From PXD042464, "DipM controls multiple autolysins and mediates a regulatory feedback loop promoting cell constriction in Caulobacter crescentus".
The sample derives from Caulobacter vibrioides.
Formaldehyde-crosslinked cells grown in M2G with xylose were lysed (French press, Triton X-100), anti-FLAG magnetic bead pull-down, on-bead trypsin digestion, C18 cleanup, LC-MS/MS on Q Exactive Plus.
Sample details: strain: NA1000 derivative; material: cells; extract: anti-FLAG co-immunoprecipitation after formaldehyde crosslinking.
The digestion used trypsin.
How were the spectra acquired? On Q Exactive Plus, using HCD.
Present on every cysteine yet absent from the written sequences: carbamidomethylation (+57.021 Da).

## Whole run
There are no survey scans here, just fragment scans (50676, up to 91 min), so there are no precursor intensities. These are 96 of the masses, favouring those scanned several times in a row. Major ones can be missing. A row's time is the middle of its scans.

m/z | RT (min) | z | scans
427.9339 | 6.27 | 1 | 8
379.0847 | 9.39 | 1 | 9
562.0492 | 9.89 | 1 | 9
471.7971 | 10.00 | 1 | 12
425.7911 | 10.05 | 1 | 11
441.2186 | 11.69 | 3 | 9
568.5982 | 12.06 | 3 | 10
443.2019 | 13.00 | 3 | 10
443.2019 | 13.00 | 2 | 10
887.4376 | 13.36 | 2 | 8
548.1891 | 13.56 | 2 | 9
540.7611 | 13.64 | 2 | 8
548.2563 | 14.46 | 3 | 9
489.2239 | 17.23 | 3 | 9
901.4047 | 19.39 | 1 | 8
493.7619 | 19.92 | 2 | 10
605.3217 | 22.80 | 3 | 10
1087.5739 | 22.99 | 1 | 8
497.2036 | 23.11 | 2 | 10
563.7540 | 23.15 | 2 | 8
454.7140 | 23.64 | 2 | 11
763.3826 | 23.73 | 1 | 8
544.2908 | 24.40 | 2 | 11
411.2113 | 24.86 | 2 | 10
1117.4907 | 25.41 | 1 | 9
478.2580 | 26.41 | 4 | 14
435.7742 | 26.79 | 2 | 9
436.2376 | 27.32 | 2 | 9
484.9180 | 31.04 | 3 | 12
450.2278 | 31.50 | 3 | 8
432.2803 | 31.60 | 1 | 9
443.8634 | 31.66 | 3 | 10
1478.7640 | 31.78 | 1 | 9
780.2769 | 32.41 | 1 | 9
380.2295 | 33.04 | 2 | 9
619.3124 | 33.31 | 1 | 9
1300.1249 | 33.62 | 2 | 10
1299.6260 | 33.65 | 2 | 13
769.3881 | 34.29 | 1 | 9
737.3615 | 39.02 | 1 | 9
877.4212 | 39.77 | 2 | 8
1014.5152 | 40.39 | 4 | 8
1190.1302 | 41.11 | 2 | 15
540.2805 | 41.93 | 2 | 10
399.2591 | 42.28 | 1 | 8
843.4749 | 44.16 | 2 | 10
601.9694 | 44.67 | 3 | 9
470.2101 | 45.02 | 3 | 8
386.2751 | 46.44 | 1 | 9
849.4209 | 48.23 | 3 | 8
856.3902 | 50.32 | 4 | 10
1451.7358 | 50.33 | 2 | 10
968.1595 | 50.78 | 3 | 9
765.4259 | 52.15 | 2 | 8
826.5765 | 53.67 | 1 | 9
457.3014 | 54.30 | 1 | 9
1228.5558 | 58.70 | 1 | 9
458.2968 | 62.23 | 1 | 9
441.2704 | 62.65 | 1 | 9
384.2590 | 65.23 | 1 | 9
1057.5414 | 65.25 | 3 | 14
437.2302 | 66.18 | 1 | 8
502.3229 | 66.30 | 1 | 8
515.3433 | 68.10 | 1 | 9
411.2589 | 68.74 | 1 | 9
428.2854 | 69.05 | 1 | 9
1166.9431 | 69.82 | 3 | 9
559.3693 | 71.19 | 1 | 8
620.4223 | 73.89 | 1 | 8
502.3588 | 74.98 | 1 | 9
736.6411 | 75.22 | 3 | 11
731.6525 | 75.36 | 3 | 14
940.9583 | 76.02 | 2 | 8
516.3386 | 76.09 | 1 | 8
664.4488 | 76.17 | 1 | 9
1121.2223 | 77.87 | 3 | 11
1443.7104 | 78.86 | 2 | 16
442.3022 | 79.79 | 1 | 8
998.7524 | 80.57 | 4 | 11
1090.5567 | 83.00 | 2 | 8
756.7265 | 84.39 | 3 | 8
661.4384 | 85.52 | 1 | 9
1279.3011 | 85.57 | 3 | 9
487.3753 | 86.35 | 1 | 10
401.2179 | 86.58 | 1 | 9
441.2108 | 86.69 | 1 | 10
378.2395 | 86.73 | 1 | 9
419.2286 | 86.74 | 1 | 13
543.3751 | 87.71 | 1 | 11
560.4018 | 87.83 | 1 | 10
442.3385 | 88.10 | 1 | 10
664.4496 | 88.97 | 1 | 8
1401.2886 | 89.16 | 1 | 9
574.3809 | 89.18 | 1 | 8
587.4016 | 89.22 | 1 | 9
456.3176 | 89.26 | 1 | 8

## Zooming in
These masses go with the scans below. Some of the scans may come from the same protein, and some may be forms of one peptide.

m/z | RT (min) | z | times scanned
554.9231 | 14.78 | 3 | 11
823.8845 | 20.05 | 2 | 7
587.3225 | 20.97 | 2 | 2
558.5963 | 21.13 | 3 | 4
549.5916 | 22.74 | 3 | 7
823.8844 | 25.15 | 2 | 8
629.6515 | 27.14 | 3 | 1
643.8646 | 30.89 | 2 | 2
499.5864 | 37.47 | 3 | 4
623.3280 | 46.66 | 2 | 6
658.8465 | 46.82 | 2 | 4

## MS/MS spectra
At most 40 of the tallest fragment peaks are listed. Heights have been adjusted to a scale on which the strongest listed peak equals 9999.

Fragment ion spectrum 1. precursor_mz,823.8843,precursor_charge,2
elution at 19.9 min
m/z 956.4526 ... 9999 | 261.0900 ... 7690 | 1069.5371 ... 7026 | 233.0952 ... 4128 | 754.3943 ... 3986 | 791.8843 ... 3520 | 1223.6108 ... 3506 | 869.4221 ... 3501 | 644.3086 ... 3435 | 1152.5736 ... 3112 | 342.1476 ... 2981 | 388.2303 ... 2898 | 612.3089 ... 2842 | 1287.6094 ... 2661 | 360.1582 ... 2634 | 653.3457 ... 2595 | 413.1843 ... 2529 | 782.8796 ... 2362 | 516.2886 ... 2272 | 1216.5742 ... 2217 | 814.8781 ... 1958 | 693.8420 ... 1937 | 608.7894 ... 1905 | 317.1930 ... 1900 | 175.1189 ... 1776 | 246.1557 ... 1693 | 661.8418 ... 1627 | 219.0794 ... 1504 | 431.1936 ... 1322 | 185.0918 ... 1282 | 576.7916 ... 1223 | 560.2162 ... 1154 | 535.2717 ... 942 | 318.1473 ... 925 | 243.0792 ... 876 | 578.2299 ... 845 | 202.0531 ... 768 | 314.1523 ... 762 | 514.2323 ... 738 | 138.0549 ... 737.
Proposed peptide: EMVAM(ox)LSDTHQAAAR (prob. 99%)
From: Soluble lytic murein transglycosylase SdpA (sdpA, A0A0H3C7P1)
Assignments:
m/z 956.4526 ... 9999 [y(9)] | 261.0900 ... 7690 [b(2)] | 1069.5371 ... 7026 [y(10)] | 233.0952 ... 4128 [a(2)] | 754.3943 ... 3986 [y(7)] | 791.8843 ... 3520 [precursor-CH4SO²⁺] | 1223.6108 ... 3506 [y(12)-CH4SO] | 869.4221 ... 3501 [y(8)] | 644.3086 ... 3435 [y(12)²⁺] | 1152.5736 ... 3112 [y(11)-CH4SO] | 342.1476 ... 2981 [b(3)-H2O] | 388.2303 ... 2898 [y(4)] | 612.3089 ... 2842 [y(12)-CH4SO²⁺] | 1287.6094 ... 2661 [y(12)] | 360.1582 ... 2634 [b(3)] | 653.3457 ... 2595 [y(6)] | 413.1843 ... 2529 [b(4)-H2O] | 782.8796 ... 2362 [?] | 516.2886 ... 2272 [y(5)] | 1216.5742 ... 2217 [y(11)] | 814.8781 ... 1958 [precursor-H2O²⁺] | 693.8420 ... 1937 [y(13)²⁺] | 608.7894 ... 1905 [y(11)²⁺] | 317.1930 ... 1900 [y(3)] | 175.1189 ... 1776 [y(1)] | 246.1557 ... 1693 [y(2)] | 661.8418 ... 1627 [y(13)-CH4SO²⁺] | 219.0794 ... 1504 [internal AM(ox)] | 431.1936 ... 1322 [b(4)] | 185.0918 ... 1282 [?] | 576.7916 ... 1223 [y(11)-CH4SO²⁺] | 560.2162 ... 1154 [b(5)-H2O] | 535.2717 ... 942 [y(10)²⁺] | 318.1473 ... 925 [internal VAM(ox)] | 243.0792 ... 876 [b(2)-H2O] | 578.2299 ... 845 [b(5)] | 202.0531 ... 768 [?] | 314.1523 ... 762 [?] | 514.2323 ... 738 [b(5)-CH4SO] | 138.0549 ... 737 [?].

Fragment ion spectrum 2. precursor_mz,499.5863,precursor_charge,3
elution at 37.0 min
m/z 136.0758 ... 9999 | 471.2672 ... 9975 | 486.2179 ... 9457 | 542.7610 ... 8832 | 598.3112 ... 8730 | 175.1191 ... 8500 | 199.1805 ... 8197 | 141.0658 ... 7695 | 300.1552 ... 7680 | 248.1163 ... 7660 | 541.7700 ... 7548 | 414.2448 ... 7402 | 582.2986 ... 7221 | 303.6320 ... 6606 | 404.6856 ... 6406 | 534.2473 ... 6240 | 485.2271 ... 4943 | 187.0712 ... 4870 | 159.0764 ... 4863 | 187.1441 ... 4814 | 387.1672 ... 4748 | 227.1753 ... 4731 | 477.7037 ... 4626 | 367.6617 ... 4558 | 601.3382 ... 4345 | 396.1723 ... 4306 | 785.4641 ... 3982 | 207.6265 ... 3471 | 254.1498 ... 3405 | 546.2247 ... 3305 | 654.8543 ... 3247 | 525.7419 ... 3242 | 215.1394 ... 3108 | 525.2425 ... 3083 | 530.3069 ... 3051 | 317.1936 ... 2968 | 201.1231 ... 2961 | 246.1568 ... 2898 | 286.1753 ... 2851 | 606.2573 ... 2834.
Proposed peptide: no peptide assigned

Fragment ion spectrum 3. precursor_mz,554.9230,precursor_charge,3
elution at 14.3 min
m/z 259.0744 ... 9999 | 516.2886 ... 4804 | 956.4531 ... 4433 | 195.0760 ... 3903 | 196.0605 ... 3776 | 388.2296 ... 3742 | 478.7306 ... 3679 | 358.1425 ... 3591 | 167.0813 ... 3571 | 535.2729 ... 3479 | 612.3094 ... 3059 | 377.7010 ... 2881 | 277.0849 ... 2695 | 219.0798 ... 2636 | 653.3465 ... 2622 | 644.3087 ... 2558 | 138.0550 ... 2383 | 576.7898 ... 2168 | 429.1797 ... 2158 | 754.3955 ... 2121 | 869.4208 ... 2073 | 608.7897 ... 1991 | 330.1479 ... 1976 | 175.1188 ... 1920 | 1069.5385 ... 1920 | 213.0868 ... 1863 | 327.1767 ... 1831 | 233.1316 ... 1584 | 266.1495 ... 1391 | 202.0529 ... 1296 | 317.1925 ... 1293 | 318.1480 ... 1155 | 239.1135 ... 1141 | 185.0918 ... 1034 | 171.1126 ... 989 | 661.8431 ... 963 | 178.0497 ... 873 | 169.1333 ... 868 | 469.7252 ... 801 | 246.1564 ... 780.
Compared with scan 1, the neutral mass is about 15.99 Da heavier. The peaks in common include that scan's y(6), y(7), y(8), y(9), y(10), y(10)²⁺, y(11)²⁺ and y(12)²⁺. Shifted by that mass: that scan's b(2) to 277.08.
Proposed peptide: EM(ox)VAM(ox)LSDTHQAAAR (prob. 99%)
From: Soluble lytic murein transglycosylase SdpA (sdpA, A0A0H3C7P1)
Assignments:
m/z 259.0744 ... 9999 [b(2)-H2O] | 516.2886 ... 4804 [y(5)] | 956.4531 ... 4433 [y(9)] | 195.0760 ... 3903 [?] | 196.0605 ... 3776 [?] | 388.2296 ... 3742 [y(4)] | 478.7306 ... 3679 [y(9)²⁺] | 358.1425 ... 3591 [b(3)-H2O] | 167.0813 ... 3571 [?] | 535.2729 ... 3479 [y(10)²⁺] | 612.3094 ... 3059 [y(12)-CH4SO²⁺] | 377.7010 ... 2881 [y(7)²⁺] | 277.0849 ... 2695 [b(2)] | 219.0798 ... 2636 [internal AM(ox)] | 653.3465 ... 2622 [y(6)] | 644.3087 ... 2558 [y(12)²⁺] | 138.0550 ... 2383 [?] | 576.7898 ... 2168 [y(11)-CH4SO²⁺] | 429.1797 ... 2158 [b(4)-H2O] | 754.3955 ... 2121 [y(7)] | 869.4208 ... 2073 [y(8)] | 608.7897 ... 1991 [y(11)²⁺] | 330.1479 ... 1976 [?] | 175.1188 ... 1920 [y(1)] | 1069.5385 ... 1920 [y(10)] | 213.0868 ... 1863 [b(2)-CH4SO] | 327.1767 ... 1831 [y(6)²⁺] | 233.1316 ... 1584 [?] | 266.1495 ... 1391 [?] | 202.0529 ... 1296 [?] | 317.1925 ... 1293 [y(3)] | 318.1480 ... 1155 [internal M(ox)VA] | 239.1135 ... 1141 [internal TH] | 185.0918 ... 1034 [?] | 171.1126 ... 989 [internal VA] | 661.8431 ... 963 [?] | 178.0497 ... 873 [?] | 169.1333 ... 868 [?] | 469.7252 ... 801 [y(9)-H2O²⁺] | 246.1564 ... 780 [y(2)].

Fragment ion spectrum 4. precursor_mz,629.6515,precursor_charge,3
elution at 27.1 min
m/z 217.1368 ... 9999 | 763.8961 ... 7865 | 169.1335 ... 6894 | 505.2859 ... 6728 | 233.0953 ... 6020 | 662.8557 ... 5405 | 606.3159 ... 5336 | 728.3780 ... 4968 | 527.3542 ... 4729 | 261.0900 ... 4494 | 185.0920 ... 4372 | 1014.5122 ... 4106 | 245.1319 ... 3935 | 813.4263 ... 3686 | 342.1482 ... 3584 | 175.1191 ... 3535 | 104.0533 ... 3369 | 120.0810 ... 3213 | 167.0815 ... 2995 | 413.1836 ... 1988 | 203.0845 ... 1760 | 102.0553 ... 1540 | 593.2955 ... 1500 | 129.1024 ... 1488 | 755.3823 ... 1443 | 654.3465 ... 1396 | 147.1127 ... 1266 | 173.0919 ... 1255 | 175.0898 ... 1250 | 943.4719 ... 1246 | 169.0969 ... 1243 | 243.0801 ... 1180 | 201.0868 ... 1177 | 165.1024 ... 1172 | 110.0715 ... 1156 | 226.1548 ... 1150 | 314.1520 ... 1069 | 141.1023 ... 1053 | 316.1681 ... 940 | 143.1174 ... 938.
Proposed peptide: EMVAMLSDTHQAAARVR picked at isotope +1 (prob. 90%)
From: Soluble lytic murein transglycosylase SdpA (sdpA, A0A0H3C7P1)
Assignments:
m/z 217.1368 ... 9999 [internal ML-CO] | 763.8961 ... 7865 [y(14)²⁺] | 169.1335 ... 6894 [?] | 505.2859 ... 6728 [y(9)²⁺] | 233.0953 ... 6020 [a(2)] | 662.8557 ... 5405 [y(12)²⁺] | 606.3159 ... 5336 [y(11)²⁺] | 728.3780 ... 4968 [y(13)²⁺] | 527.3542 ... 4729 [?] | 261.0900 ... 4494 [b(2)] | 185.0920 ... 4372 [?] | 1014.5122 ... 4106 [?] | 245.1319 ... 3935 [internal ML] | 813.4263 ... 3686 [y(15)²⁺] | 342.1482 ... 3584 [b(3)-H2O] | 175.1191 ... 3535 [y(1)] | 104.0533 ... 3369 [imm(M)] | 120.0810 ... 3213 [?] | 167.0815 ... 2995 [?] | 413.1836 ... 1988 [b(4)-H2O] | 203.0845 ... 1760 [internal AM] | 102.0553 ... 1540 [a(1)] | 593.2955 ... 1500 [?] | 129.1024 ... 1488 [?] | 755.3823 ... 1443 [y(14)-NH3²⁺] | 654.3465 ... 1396 [y(12)-NH3²⁺] | 147.1127 ... 1266 [?] | 173.0919 ... 1255 [?] | 175.0898 ... 1250 [internal AM-CO] | 943.4719 ... 1246 [precursor²⁺] | 169.0969 ... 1243 [?] | 243.0801 ... 1180 [b(2)-H2O] | 201.0868 ... 1177 [?] | 165.1024 ... 1172 [?] | 110.0715 ... 1156 [imm(H)] | 226.1548 ... 1150 [?] | 314.1520 ... 1069 [?] | 141.1023 ... 1053 [?] | 316.1681 ... 940 [internal AML] | 143.1174 ... 938 [?].

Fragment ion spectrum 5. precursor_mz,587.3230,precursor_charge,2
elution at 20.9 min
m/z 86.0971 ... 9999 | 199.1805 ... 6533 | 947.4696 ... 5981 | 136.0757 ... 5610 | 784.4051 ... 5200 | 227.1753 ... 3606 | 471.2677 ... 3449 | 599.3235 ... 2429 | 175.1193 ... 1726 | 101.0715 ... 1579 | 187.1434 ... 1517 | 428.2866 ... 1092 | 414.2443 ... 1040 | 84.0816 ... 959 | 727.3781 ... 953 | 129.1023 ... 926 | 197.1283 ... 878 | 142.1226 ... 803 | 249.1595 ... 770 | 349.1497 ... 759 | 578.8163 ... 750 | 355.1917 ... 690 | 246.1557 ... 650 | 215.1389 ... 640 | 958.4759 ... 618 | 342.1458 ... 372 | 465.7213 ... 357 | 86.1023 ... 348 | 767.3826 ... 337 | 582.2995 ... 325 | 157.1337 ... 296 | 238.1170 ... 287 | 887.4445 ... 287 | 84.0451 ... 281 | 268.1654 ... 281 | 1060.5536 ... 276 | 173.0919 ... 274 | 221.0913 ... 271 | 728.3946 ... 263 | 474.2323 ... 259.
Proposed peptide: LLYGQQGPAAR (prob. 99%)
From: Soluble lytic murein transglycosylase SdpA (sdpA, A0A0H3C7P1)
Assignments:
m/z 86.0971 ... 9999 [imm(L/I)] | 199.1805 ... 6533 [a(2)] | 947.4696 ... 5981 [y(9)] | 136.0757 ... 5610 [imm(Y)] | 784.4051 ... 5200 [y(8)] | 227.1753 ... 3606 [b(2)] | 471.2677 ... 3449 [y(5)] | 599.3235 ... 2429 [y(6)] | 175.1193 ... 1726 [y(1)] | 101.0715 ... 1579 [imm(Q)] | 187.1434 ... 1517 [?] | 428.2866 ... 1092 [?] | 414.2443 ... 1040 [y(4)] | 84.0816 ... 959 [?] | 727.3781 ... 953 [y(7)] | 129.1023 ... 926 [?] | 197.1283 ... 878 [?] | 142.1226 ... 803 [?] | 249.1595 ... 770 [?] | 349.1497 ... 759 [internal YGQ] | 578.8163 ... 750 [?] | 355.1917 ... 690 [?] | 246.1557 ... 650 [y(2)] | 215.1389 ... 640 [?] | 958.4759 ... 618 [?] | 342.1458 ... 372 [?] | 465.7213 ... 357 [y(9)-NH3²⁺] | 86.1023 ... 348 [?] | 767.3826 ... 337 [y(8)-NH3] | 582.2995 ... 325 [y(6)-NH3] | 157.1337 ... 296 [?] | 238.1170 ... 287 [?] | 887.4445 ... 287 [?] | 84.0451 ... 281 [imm(Q-NH3)] | 268.1654 ... 281 [?] | 1060.5536 ... 276 [y(10)] | 173.0919 ... 274 [?] | 221.0913 ... 271 [internal YG] | 728.3946 ... 263 [?] | 474.2323 ... 259 [y(9)²⁺].

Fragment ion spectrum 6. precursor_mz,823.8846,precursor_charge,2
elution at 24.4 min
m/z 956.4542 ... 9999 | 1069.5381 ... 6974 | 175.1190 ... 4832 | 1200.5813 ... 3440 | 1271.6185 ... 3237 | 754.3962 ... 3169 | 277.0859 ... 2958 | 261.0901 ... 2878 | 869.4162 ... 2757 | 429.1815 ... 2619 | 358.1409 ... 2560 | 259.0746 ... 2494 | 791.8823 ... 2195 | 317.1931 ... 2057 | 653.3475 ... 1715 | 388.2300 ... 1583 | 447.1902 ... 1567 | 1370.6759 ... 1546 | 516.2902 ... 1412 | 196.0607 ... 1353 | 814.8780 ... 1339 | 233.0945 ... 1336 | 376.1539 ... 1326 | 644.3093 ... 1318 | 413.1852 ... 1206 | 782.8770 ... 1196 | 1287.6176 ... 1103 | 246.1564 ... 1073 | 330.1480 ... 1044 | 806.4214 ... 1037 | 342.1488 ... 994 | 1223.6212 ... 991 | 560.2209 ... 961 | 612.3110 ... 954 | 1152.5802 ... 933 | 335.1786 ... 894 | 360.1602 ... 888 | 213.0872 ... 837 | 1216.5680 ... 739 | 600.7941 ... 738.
Same precursor as scan 1, but 5 min later. A modification may sit on another residue here, which would move the fragments between the two sites. Shared peaks include that scan's y(3), y(4), y(5), y(6), y(7), y(8), y(9) and y(10).
Proposed peptide: EM(ox)VAMLSDTHQAAAR (prob. 99%)
From: Soluble lytic murein transglycosylase SdpA (sdpA, A0A0H3C7P1)
Assignments:
m/z 956.4542 ... 9999 [y(9)] | 1069.5381 ... 6974 [y(10)] | 175.1190 ... 4832 [y(1)] | 1200.5813 ... 3440 [y(11)] | 1271.6185 ... 3237 [y(12)] | 754.3962 ... 3169 [y(7)] | 277.0859 ... 2958 [b(2)] | 261.0901 ... 2878 [?] | 869.4162 ... 2757 [y(8)] | 429.1815 ... 2619 [b(4)-H2O] | 358.1409 ... 2560 [b(3)-H2O] | 259.0746 ... 2494 [b(2)-H2O] | 791.8823 ... 2195 [precursor-CH4SO²⁺] | 317.1931 ... 2057 [y(3)] | 653.3475 ... 1715 [y(6)] | 388.2300 ... 1583 [y(4)] | 447.1902 ... 1567 [b(4)] | 1370.6759 ... 1546 [y(13)] | 516.2902 ... 1412 [y(5)] | 196.0607 ... 1353 [?] | 814.8780 ... 1339 [precursor-H2O²⁺] | 233.0945 ... 1336 [?] | 376.1539 ... 1326 [b(3)] | 644.3093 ... 1318 [?] | 413.1852 ... 1206 [?] | 782.8770 ... 1196 [?] | 1287.6176 ... 1103 [?] | 246.1564 ... 1073 [y(2)] | 330.1480 ... 1044 [?] | 806.4214 ... 1037 [?] | 342.1488 ... 994 [?] | 1223.6212 ... 991 [?] | 560.2209 ... 961 [b(5)-H2O] | 612.3110 ... 954 [?] | 1152.5802 ... 933 [?] | 335.1786 ... 894 [?] | 360.1602 ... 888 [?] | 213.0872 ... 837 [b(2)-CH4SO] | 1216.5680 ... 739 [?] | 600.7941 ... 738 [y(11)²⁺].

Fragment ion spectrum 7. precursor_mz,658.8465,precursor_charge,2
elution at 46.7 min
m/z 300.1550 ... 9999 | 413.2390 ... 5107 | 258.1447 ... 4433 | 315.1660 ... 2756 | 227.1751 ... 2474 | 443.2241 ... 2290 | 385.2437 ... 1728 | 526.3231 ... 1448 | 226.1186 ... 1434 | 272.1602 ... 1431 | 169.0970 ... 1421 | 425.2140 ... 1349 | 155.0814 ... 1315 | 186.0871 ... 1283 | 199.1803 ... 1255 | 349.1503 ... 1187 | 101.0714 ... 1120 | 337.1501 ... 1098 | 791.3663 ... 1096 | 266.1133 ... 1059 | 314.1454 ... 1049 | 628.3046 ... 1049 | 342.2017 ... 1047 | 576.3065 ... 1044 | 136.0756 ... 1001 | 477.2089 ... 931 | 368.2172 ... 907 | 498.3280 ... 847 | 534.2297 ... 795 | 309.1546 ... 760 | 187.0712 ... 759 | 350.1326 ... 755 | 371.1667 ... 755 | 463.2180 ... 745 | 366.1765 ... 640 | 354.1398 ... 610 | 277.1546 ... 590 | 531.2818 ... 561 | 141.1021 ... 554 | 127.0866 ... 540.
Proposed peptide: ADILLYGQQGPAA (prob. 99%)
From: Soluble lytic murein transglycosylase SdpA (sdpA, A0A0H3C7P1)
Assignments:
m/z 300.1550 ... 9999 [b(3)] | 413.2390 ... 5107 [b(4)] | 258.1447 ... 4433 [y(3)] | 315.1660 ... 2756 [y(4)] | 227.1751 ... 2474 [internal IL] | 443.2241 ... 2290 [y(5)] | 385.2437 ... 1728 [a(4)] | 526.3231 ... 1448 [b(5)] | 226.1186 ... 1434 [internal GPA] | 272.1602 ... 1431 [a(3)] | 169.0970 ... 1421 [internal PA] | 425.2140 ... 1349 [?] | 155.0814 ... 1315 [internal GP] | 186.0871 ... 1283 [internal GQ] | 199.1803 ... 1255 [internal IL-CO] | 349.1503 ... 1187 [internal YGQ] | 101.0714 ... 1120 [imm(Q)] | 337.1501 ... 1098 [?] | 791.3663 ... 1096 [y(8)] | 266.1133 ... 1059 [?] | 314.1454 ... 1049 [internal GQQ] | 628.3046 ... 1049 [y(7)] | 342.2017 ... 1047 [internal DIL] | 576.3065 ... 1044 [?] | 136.0756 ... 1001 [imm(Y)] | 477.2089 ... 931 [internal YGQQ] | 368.2172 ... 907 [?] | 498.3280 ... 847 [a(5)] | 534.2297 ... 795 [?] | 309.1546 ... 760 [?] | 187.0712 ... 759 [b(2)] | 350.1326 ... 755 [?] | 371.1667 ... 755 [internal GQQG] | 463.2180 ... 745 [?] | 366.1765 ... 640 [?] | 354.1398 ... 610 [?] | 277.1546 ... 590 [internal LY] | 531.2818 ... 561 [?] | 141.1021 ... 554 [internal PA-CO] | 127.0866 ... 540 [internal GP-CO].

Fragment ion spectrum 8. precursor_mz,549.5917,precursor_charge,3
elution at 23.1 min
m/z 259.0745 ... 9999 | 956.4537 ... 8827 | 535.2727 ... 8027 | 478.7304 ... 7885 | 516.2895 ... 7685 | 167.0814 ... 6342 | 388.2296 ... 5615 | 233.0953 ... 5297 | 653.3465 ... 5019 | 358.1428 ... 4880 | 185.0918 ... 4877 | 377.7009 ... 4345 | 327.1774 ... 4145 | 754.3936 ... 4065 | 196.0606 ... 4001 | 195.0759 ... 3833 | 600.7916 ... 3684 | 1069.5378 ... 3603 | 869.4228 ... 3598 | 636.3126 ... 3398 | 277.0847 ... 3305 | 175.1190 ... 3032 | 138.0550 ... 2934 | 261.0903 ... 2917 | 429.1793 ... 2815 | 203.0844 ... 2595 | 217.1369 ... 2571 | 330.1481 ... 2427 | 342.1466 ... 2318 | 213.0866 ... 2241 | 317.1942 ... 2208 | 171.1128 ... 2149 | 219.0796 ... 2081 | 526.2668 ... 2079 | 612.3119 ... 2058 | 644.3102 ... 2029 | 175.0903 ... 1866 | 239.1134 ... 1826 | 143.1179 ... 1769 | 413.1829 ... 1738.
Same neutral mass as scan 1, in a different charge state, but 3 min later. A modification may sit on another residue here, which would move the fragments between the two sites. The peaks in common include that scan's y(4), y(5), y(6), y(7), y(8), y(9), y(10) and y(10)²⁺.
Proposed peptide: EM(ox)VAMLSDTHQAAAR (prob. 99%)
From: Soluble lytic murein transglycosylase SdpA (sdpA, A0A0H3C7P1)
Assignments:
m/z 259.0745 ... 9999 [b(2)-H2O] | 956.4537 ... 8827 [y(9)] | 535.2727 ... 8027 [y(10)²⁺] | 478.7304 ... 7885 [y(9)²⁺] | 516.2895 ... 7685 [y(5)] | 167.0814 ... 6342 [?] | 388.2296 ... 5615 [y(4)] | 233.0953 ... 5297 [?] | 653.3465 ... 5019 [y(6)] | 358.1428 ... 4880 [b(3)-H2O] | 185.0918 ... 4877 [?] | 377.7009 ... 4345 [y(7)²⁺] | 327.1774 ... 4145 [y(6)²⁺] | 754.3936 ... 4065 [y(7)] | 196.0606 ... 4001 [?] | 195.0759 ... 3833 [?] | 600.7916 ... 3684 [y(11)²⁺] | 1069.5378 ... 3603 [y(10)] | 869.4228 ... 3598 [y(8)] | 636.3126 ... 3398 [y(12)²⁺] | 277.0847 ... 3305 [b(2)] | 175.1190 ... 3032 [y(1)] | 138.0550 ... 2934 [?] | 261.0903 ... 2917 [?] | 429.1793 ... 2815 [b(4)-H2O] | 203.0844 ... 2595 [internal AM] | 217.1369 ... 2571 [?] | 330.1481 ... 2427 [?] | 342.1466 ... 2318 [?] | 213.0866 ... 2241 [b(2)-CH4SO] | 317.1942 ... 2208 [y(3)] | 171.1128 ... 2149 [internal VA] | 219.0796 ... 2081 [?] | 526.2668 ... 2079 [y(10)-H2O²⁺] | 612.3119 ... 2058 [?] | 644.3102 ... 2029 [?] | 175.0903 ... 1866 [internal AM-CO] | 239.1134 ... 1826 [internal TH] | 143.1179 ... 1769 [internal VA-CO] | 413.1829 ... 1738 [?].

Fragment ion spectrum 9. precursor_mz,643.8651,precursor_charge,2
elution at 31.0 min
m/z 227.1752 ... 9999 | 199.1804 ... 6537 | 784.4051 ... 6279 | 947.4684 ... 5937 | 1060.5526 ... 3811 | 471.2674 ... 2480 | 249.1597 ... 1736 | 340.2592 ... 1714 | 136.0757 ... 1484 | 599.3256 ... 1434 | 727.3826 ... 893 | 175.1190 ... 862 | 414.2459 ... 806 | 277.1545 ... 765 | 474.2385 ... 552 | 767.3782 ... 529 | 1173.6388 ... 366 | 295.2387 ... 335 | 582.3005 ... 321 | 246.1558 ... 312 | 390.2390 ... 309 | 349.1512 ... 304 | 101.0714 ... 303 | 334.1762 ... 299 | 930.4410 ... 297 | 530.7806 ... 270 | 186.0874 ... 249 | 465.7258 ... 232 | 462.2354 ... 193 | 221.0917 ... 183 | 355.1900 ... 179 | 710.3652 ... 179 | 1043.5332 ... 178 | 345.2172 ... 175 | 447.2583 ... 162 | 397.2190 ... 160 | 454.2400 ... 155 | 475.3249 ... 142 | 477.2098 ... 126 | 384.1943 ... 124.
Compared with scan 5, this peptide measures about 113.08 Da heavier. Shared peaks include scan 5's y(4), y(5), y(6), y(7), y(8), y(9), y(9)²⁺ and y(10).
Proposed peptide: ILLYGQQGPAAR (prob. 99%)
From: Soluble lytic murein transglycosylase SdpA (sdpA, A0A0H3C7P1)
Assignments:
m/z 227.1752 ... 9999 [b(2)] | 199.1804 ... 6537 [a(2)] | 784.4051 ... 6279 [y(8)] | 947.4684 ... 5937 [y(9)] | 1060.5526 ... 3811 [y(10)] | 471.2674 ... 2480 [y(5)] | 249.1597 ... 1736 [internal LY-CO] | 340.2592 ... 1714 [b(3)] | 136.0757 ... 1484 [imm(Y)] | 599.3256 ... 1434 [y(6)] | 727.3826 ... 893 [y(7)] | 175.1190 ... 862 [y(1)] | 414.2459 ... 806 [y(4)] | 277.1545 ... 765 [internal LY] | 474.2385 ... 552 [y(9)²⁺] | 767.3782 ... 529 [y(8)-NH3] | 1173.6388 ... 366 [y(11)] | 295.2387 ... 335 [?] | 582.3005 ... 321 [y(6)-NH3] | 246.1558 ... 312 [y(2)] | 390.2390 ... 309 [internal LLY] | 349.1512 ... 304 [internal YGQ] | 101.0714 ... 303 [imm(Q)] | 334.1762 ... 299 [internal LYG] | 930.4410 ... 297 [y(9)-NH3] | 530.7806 ... 270 [y(10)²⁺] | 186.0874 ... 249 [internal GQ] | 465.7258 ... 232 [y(9)-NH3²⁺] | 462.2354 ... 193 [internal LYGQ] | 221.0917 ... 183 [internal YG] | 355.1900 ... 179 [?] | 710.3652 ... 179 [?] | 1043.5332 ... 178 [y(10)-NH3] | 345.2172 ... 175 [?] | 447.2583 ... 162 [internal LLYG] | 397.2190 ... 160 [y(4)-NH3] | 454.2400 ... 155 [y(5)-NH3] | 475.3249 ... 142 [?] | 477.2098 ... 126 [internal YGQQ] | 384.1943 ... 124 [y(8)-NH3²⁺].

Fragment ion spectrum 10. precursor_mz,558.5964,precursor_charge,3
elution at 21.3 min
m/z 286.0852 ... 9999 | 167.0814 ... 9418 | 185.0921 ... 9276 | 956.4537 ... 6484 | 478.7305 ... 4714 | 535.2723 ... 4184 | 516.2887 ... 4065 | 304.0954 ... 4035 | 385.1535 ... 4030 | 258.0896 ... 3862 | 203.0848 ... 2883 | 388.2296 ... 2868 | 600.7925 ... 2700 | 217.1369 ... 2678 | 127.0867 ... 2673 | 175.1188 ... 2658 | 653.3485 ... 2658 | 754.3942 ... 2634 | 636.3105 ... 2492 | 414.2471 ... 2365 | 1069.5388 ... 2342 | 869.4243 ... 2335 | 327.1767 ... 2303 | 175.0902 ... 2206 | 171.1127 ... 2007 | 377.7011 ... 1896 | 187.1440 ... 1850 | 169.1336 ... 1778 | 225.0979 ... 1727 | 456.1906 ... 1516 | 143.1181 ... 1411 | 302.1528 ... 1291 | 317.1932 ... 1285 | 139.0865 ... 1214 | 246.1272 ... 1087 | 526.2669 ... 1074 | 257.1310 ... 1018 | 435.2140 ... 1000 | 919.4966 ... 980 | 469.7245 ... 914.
Proposed peptide: (carb)-EMVAMLSDTHQAAAR (prob. 30%); other (prob. 70%)
From: Soluble lytic murein transglycosylase SdpA (sdpA, A0A0H3C7P1), if the peptide is right
Assignments:
m/z 286.0852 ... 9999 [b(2)-H2O] | 167.0814 ... 9418 [?] | 185.0921 ... 9276 [?] | 956.4537 ... 6484 [y(9)] | 478.7305 ... 4714 [y(9)²⁺] | 535.2723 ... 4184 [y(10)²⁺] | 516.2887 ... 4065 [y(5)] | 304.0954 ... 4035 [b(2)] | 385.1535 ... 4030 [b(3)-H2O] | 258.0896 ... 3862 [?] | 203.0848 ... 2883 [internal AM] | 388.2296 ... 2868 [y(4)] | 600.7925 ... 2700 [y(11)²⁺] | 217.1369 ... 2678 [?] | 127.0867 ... 2673 [?] | 175.1188 ... 2658 [y(1)] | 653.3485 ... 2658 [y(6)] | 754.3942 ... 2634 [y(7)] | 636.3105 ... 2492 [y(12)²⁺] | 414.2471 ... 2365 [?] | 1069.5388 ... 2342 [y(10)] | 869.4243 ... 2335 [y(8)] | 327.1767 ... 2303 [y(6)²⁺] | 175.0902 ... 2206 [internal AM-CO] | 171.1127 ... 2007 [internal VA] | 377.7011 ... 1896 [y(7)²⁺] | 187.1440 ... 1850 [?] | 169.1336 ... 1778 [?] | 225.0979 ... 1727 [?] | 456.1906 ... 1516 [b(4)-H2O] | 143.1181 ... 1411 [internal VA-CO] | 302.1528 ... 1291 [internal MVA] | 317.1932 ... 1285 [y(3)] | 139.0865 ... 1214 [?] | 246.1272 ... 1087 [?] | 526.2669 ... 1074 [y(10)-H2O²⁺] | 257.1310 ... 1018 [?] | 435.2140 ... 1000 [y(8)²⁺] | 919.4966 ... 980 [?] | 469.7245 ... 914 [y(9)-H2O²⁺].

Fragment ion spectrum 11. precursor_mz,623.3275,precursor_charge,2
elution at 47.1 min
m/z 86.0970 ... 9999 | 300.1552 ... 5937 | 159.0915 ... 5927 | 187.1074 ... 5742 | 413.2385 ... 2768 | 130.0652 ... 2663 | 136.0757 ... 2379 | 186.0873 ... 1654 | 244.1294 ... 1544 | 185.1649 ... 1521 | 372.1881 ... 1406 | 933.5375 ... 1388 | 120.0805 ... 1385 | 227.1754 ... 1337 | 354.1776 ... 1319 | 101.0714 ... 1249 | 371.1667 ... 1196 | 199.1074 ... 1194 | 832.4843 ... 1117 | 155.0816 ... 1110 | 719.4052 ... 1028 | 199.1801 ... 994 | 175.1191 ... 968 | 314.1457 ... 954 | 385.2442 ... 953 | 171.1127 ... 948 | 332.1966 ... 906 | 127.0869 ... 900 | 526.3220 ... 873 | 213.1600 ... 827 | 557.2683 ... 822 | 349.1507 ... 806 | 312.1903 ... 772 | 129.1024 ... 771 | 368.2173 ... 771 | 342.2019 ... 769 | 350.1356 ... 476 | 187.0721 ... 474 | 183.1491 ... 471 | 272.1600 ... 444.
Relative to scan 7, this peptide measures about 71.04 Da lighter. The peaks in common include that scan's b(2), b(3), b(4) and b(5). Moved by the same mass: that scan's y(3) to 187.11 (y(2) here), y(4) to 244.13 (y(3) here), y(5) to 372.19 (y(4) here), y(7) to 557.27 (y(6) here).
Proposed peptide: ADILLYGQQGPA (prob. 99%)
From: Soluble lytic murein transglycosylase SdpA (sdpA, A0A0H3C7P1)
Assignments:
m/z 86.0970 ... 9999 [imm(L/I)] | 300.1552 ... 5937 [b(3)] | 159.0915 ... 5927 [?] | 187.1074 ... 5742 [y(2)] | 413.2385 ... 2768 [b(4)] | 130.0652 ... 2663 [?] | 136.0757 ... 2379 [imm(Y)] | 186.0873 ... 1654 [internal GQ] | 244.1294 ... 1544 [y(3)] | 185.1649 ... 1521 [?] | 372.1881 ... 1406 [y(4)] | 933.5375 ... 1388 [?] | 120.0805 ... 1385 [?] | 227.1754 ... 1337 [internal IL] | 354.1776 ... 1319 [y(4)-H2O] | 101.0714 ... 1249 [imm(Q)] | 371.1667 ... 1196 [internal GQQG] | 199.1074 ... 1194 [?] | 832.4843 ... 1117 [?] | 155.0816 ... 1110 [internal GP] | 719.4052 ... 1028 [?] | 199.1801 ... 994 [internal IL-CO] | 175.1191 ... 968 [?] | 314.1457 ... 954 [internal GQQ] | 385.2442 ... 953 [a(4)] | 171.1127 ... 948 [?] | 332.1966 ... 906 [?] | 127.0869 ... 900 [internal GP-CO] | 526.3220 ... 873 [b(5)] | 213.1600 ... 827 [?] | 557.2683 ... 822 [y(6)] | 349.1507 ... 806 [internal YGQ] | 312.1903 ... 772 [?] | 129.1024 ... 771 [?] | 368.2173 ... 771 [?] | 342.2019 ... 769 [internal DIL] | 350.1356 ... 476 [?] | 187.0721 ... 474 [b(2)] | 183.1491 ... 471 [?] | 272.1600 ... 444 [a(3)].

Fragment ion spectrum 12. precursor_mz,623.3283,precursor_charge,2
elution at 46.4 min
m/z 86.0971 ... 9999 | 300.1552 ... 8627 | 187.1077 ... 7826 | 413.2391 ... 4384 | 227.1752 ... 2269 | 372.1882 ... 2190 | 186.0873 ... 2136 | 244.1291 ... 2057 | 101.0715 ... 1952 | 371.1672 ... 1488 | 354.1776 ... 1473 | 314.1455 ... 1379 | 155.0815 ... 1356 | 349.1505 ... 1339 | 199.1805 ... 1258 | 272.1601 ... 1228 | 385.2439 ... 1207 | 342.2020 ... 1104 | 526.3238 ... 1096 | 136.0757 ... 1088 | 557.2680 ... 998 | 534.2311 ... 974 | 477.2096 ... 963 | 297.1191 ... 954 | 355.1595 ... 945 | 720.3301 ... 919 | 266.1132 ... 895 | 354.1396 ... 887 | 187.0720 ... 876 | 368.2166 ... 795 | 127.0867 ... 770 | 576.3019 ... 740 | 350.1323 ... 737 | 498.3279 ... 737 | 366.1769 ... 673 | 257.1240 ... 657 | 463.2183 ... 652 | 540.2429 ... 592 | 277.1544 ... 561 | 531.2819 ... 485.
The same precursor as scan 11. The peaks in common include scan 11's b(2), b(3), b(4), b(5), y(2), y(3), y(4) and y(6).
Proposed peptide: ADILLYGQQGPA (prob. 99%)
From: Soluble lytic murein transglycosylase SdpA (sdpA, A0A0H3C7P1)
Assignments:
m/z 86.0971 ... 9999 [imm(L/I)] | 300.1552 ... 8627 [b(3)] | 187.1077 ... 7826 [y(2)] | 413.2391 ... 4384 [b(4)] | 227.1752 ... 2269 [internal IL] | 372.1882 ... 2190 [y(4)] | 186.0873 ... 2136 [internal GQ] | 244.1291 ... 2057 [y(3)] | 101.0715 ... 1952 [imm(Q)] | 371.1672 ... 1488 [internal GQQG] | 354.1776 ... 1473 [y(4)-H2O] | 314.1455 ... 1379 [internal GQQ] | 155.0815 ... 1356 [internal GP] | 349.1505 ... 1339 [internal YGQ] | 199.1805 ... 1258 [internal IL-CO] | 272.1601 ... 1228 [a(3)] | 385.2439 ... 1207 [a(4)] | 342.2020 ... 1104 [internal DIL] | 526.3238 ... 1096 [b(5)] | 136.0757 ... 1088 [imm(Y)] | 557.2680 ... 998 [y(6)] | 534.2311 ... 974 [?] | 477.2096 ... 963 [internal YGQQ] | 297.1191 ... 954 [?] | 355.1595 ... 945 [y(4)-NH3] | 720.3301 ... 919 [y(7)] | 266.1132 ... 895 [?] | 354.1396 ... 887 [?] | 187.0720 ... 876 [b(2)] | 368.2166 ... 795 [?] | 127.0867 ... 770 [internal GP-CO] | 576.3019 ... 740 [?] | 350.1323 ... 737 [?] | 498.3279 ... 737 [a(5)] | 366.1769 ... 673 [?] | 257.1240 ... 657 [internal QQ] | 463.2183 ... 652 [?] | 540.2429 ... 592 [y(6)-NH3] | 277.1544 ... 561 [internal LY] | 531.2819 ... 485 [?].

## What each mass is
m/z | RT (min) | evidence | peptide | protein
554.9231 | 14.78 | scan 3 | EM(ox)VAM(ox)LSDTHQAAAR | sdpA
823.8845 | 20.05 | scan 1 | EMVAM(ox)LSDTHQAAAR | sdpA
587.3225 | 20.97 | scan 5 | LLYGQQGPAAR | sdpA
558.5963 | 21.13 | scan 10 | (carb)-EMVAMLSDTHQAAAR (only a guess) | sdpA, if the peptide is right
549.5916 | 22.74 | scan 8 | EM(ox)VAMLSDTHQAAAR | sdpA
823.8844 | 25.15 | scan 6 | EM(ox)VAMLSDTHQAAAR | sdpA
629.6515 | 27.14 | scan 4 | EMVAMLSDTHQAAARVR picked at isotope +1 | sdpA
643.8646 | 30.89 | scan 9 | ILLYGQQGPAAR | sdpA
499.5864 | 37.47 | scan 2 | unlabelled | -
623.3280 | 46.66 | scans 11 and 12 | ADILLYGQQGPA | sdpA
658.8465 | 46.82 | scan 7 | ADILLYGQQGPAA | sdpA

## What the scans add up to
- Scans 1, 3, 4, 5, 6, 7, 8, 9, 11 and 12: 6 peptides of Soluble lytic murein transglycosylase SdpA (sdpA, A0A0H3C7P1). These scans cover residues 210-240 of its 699 residues. Scan 10 may belong here too.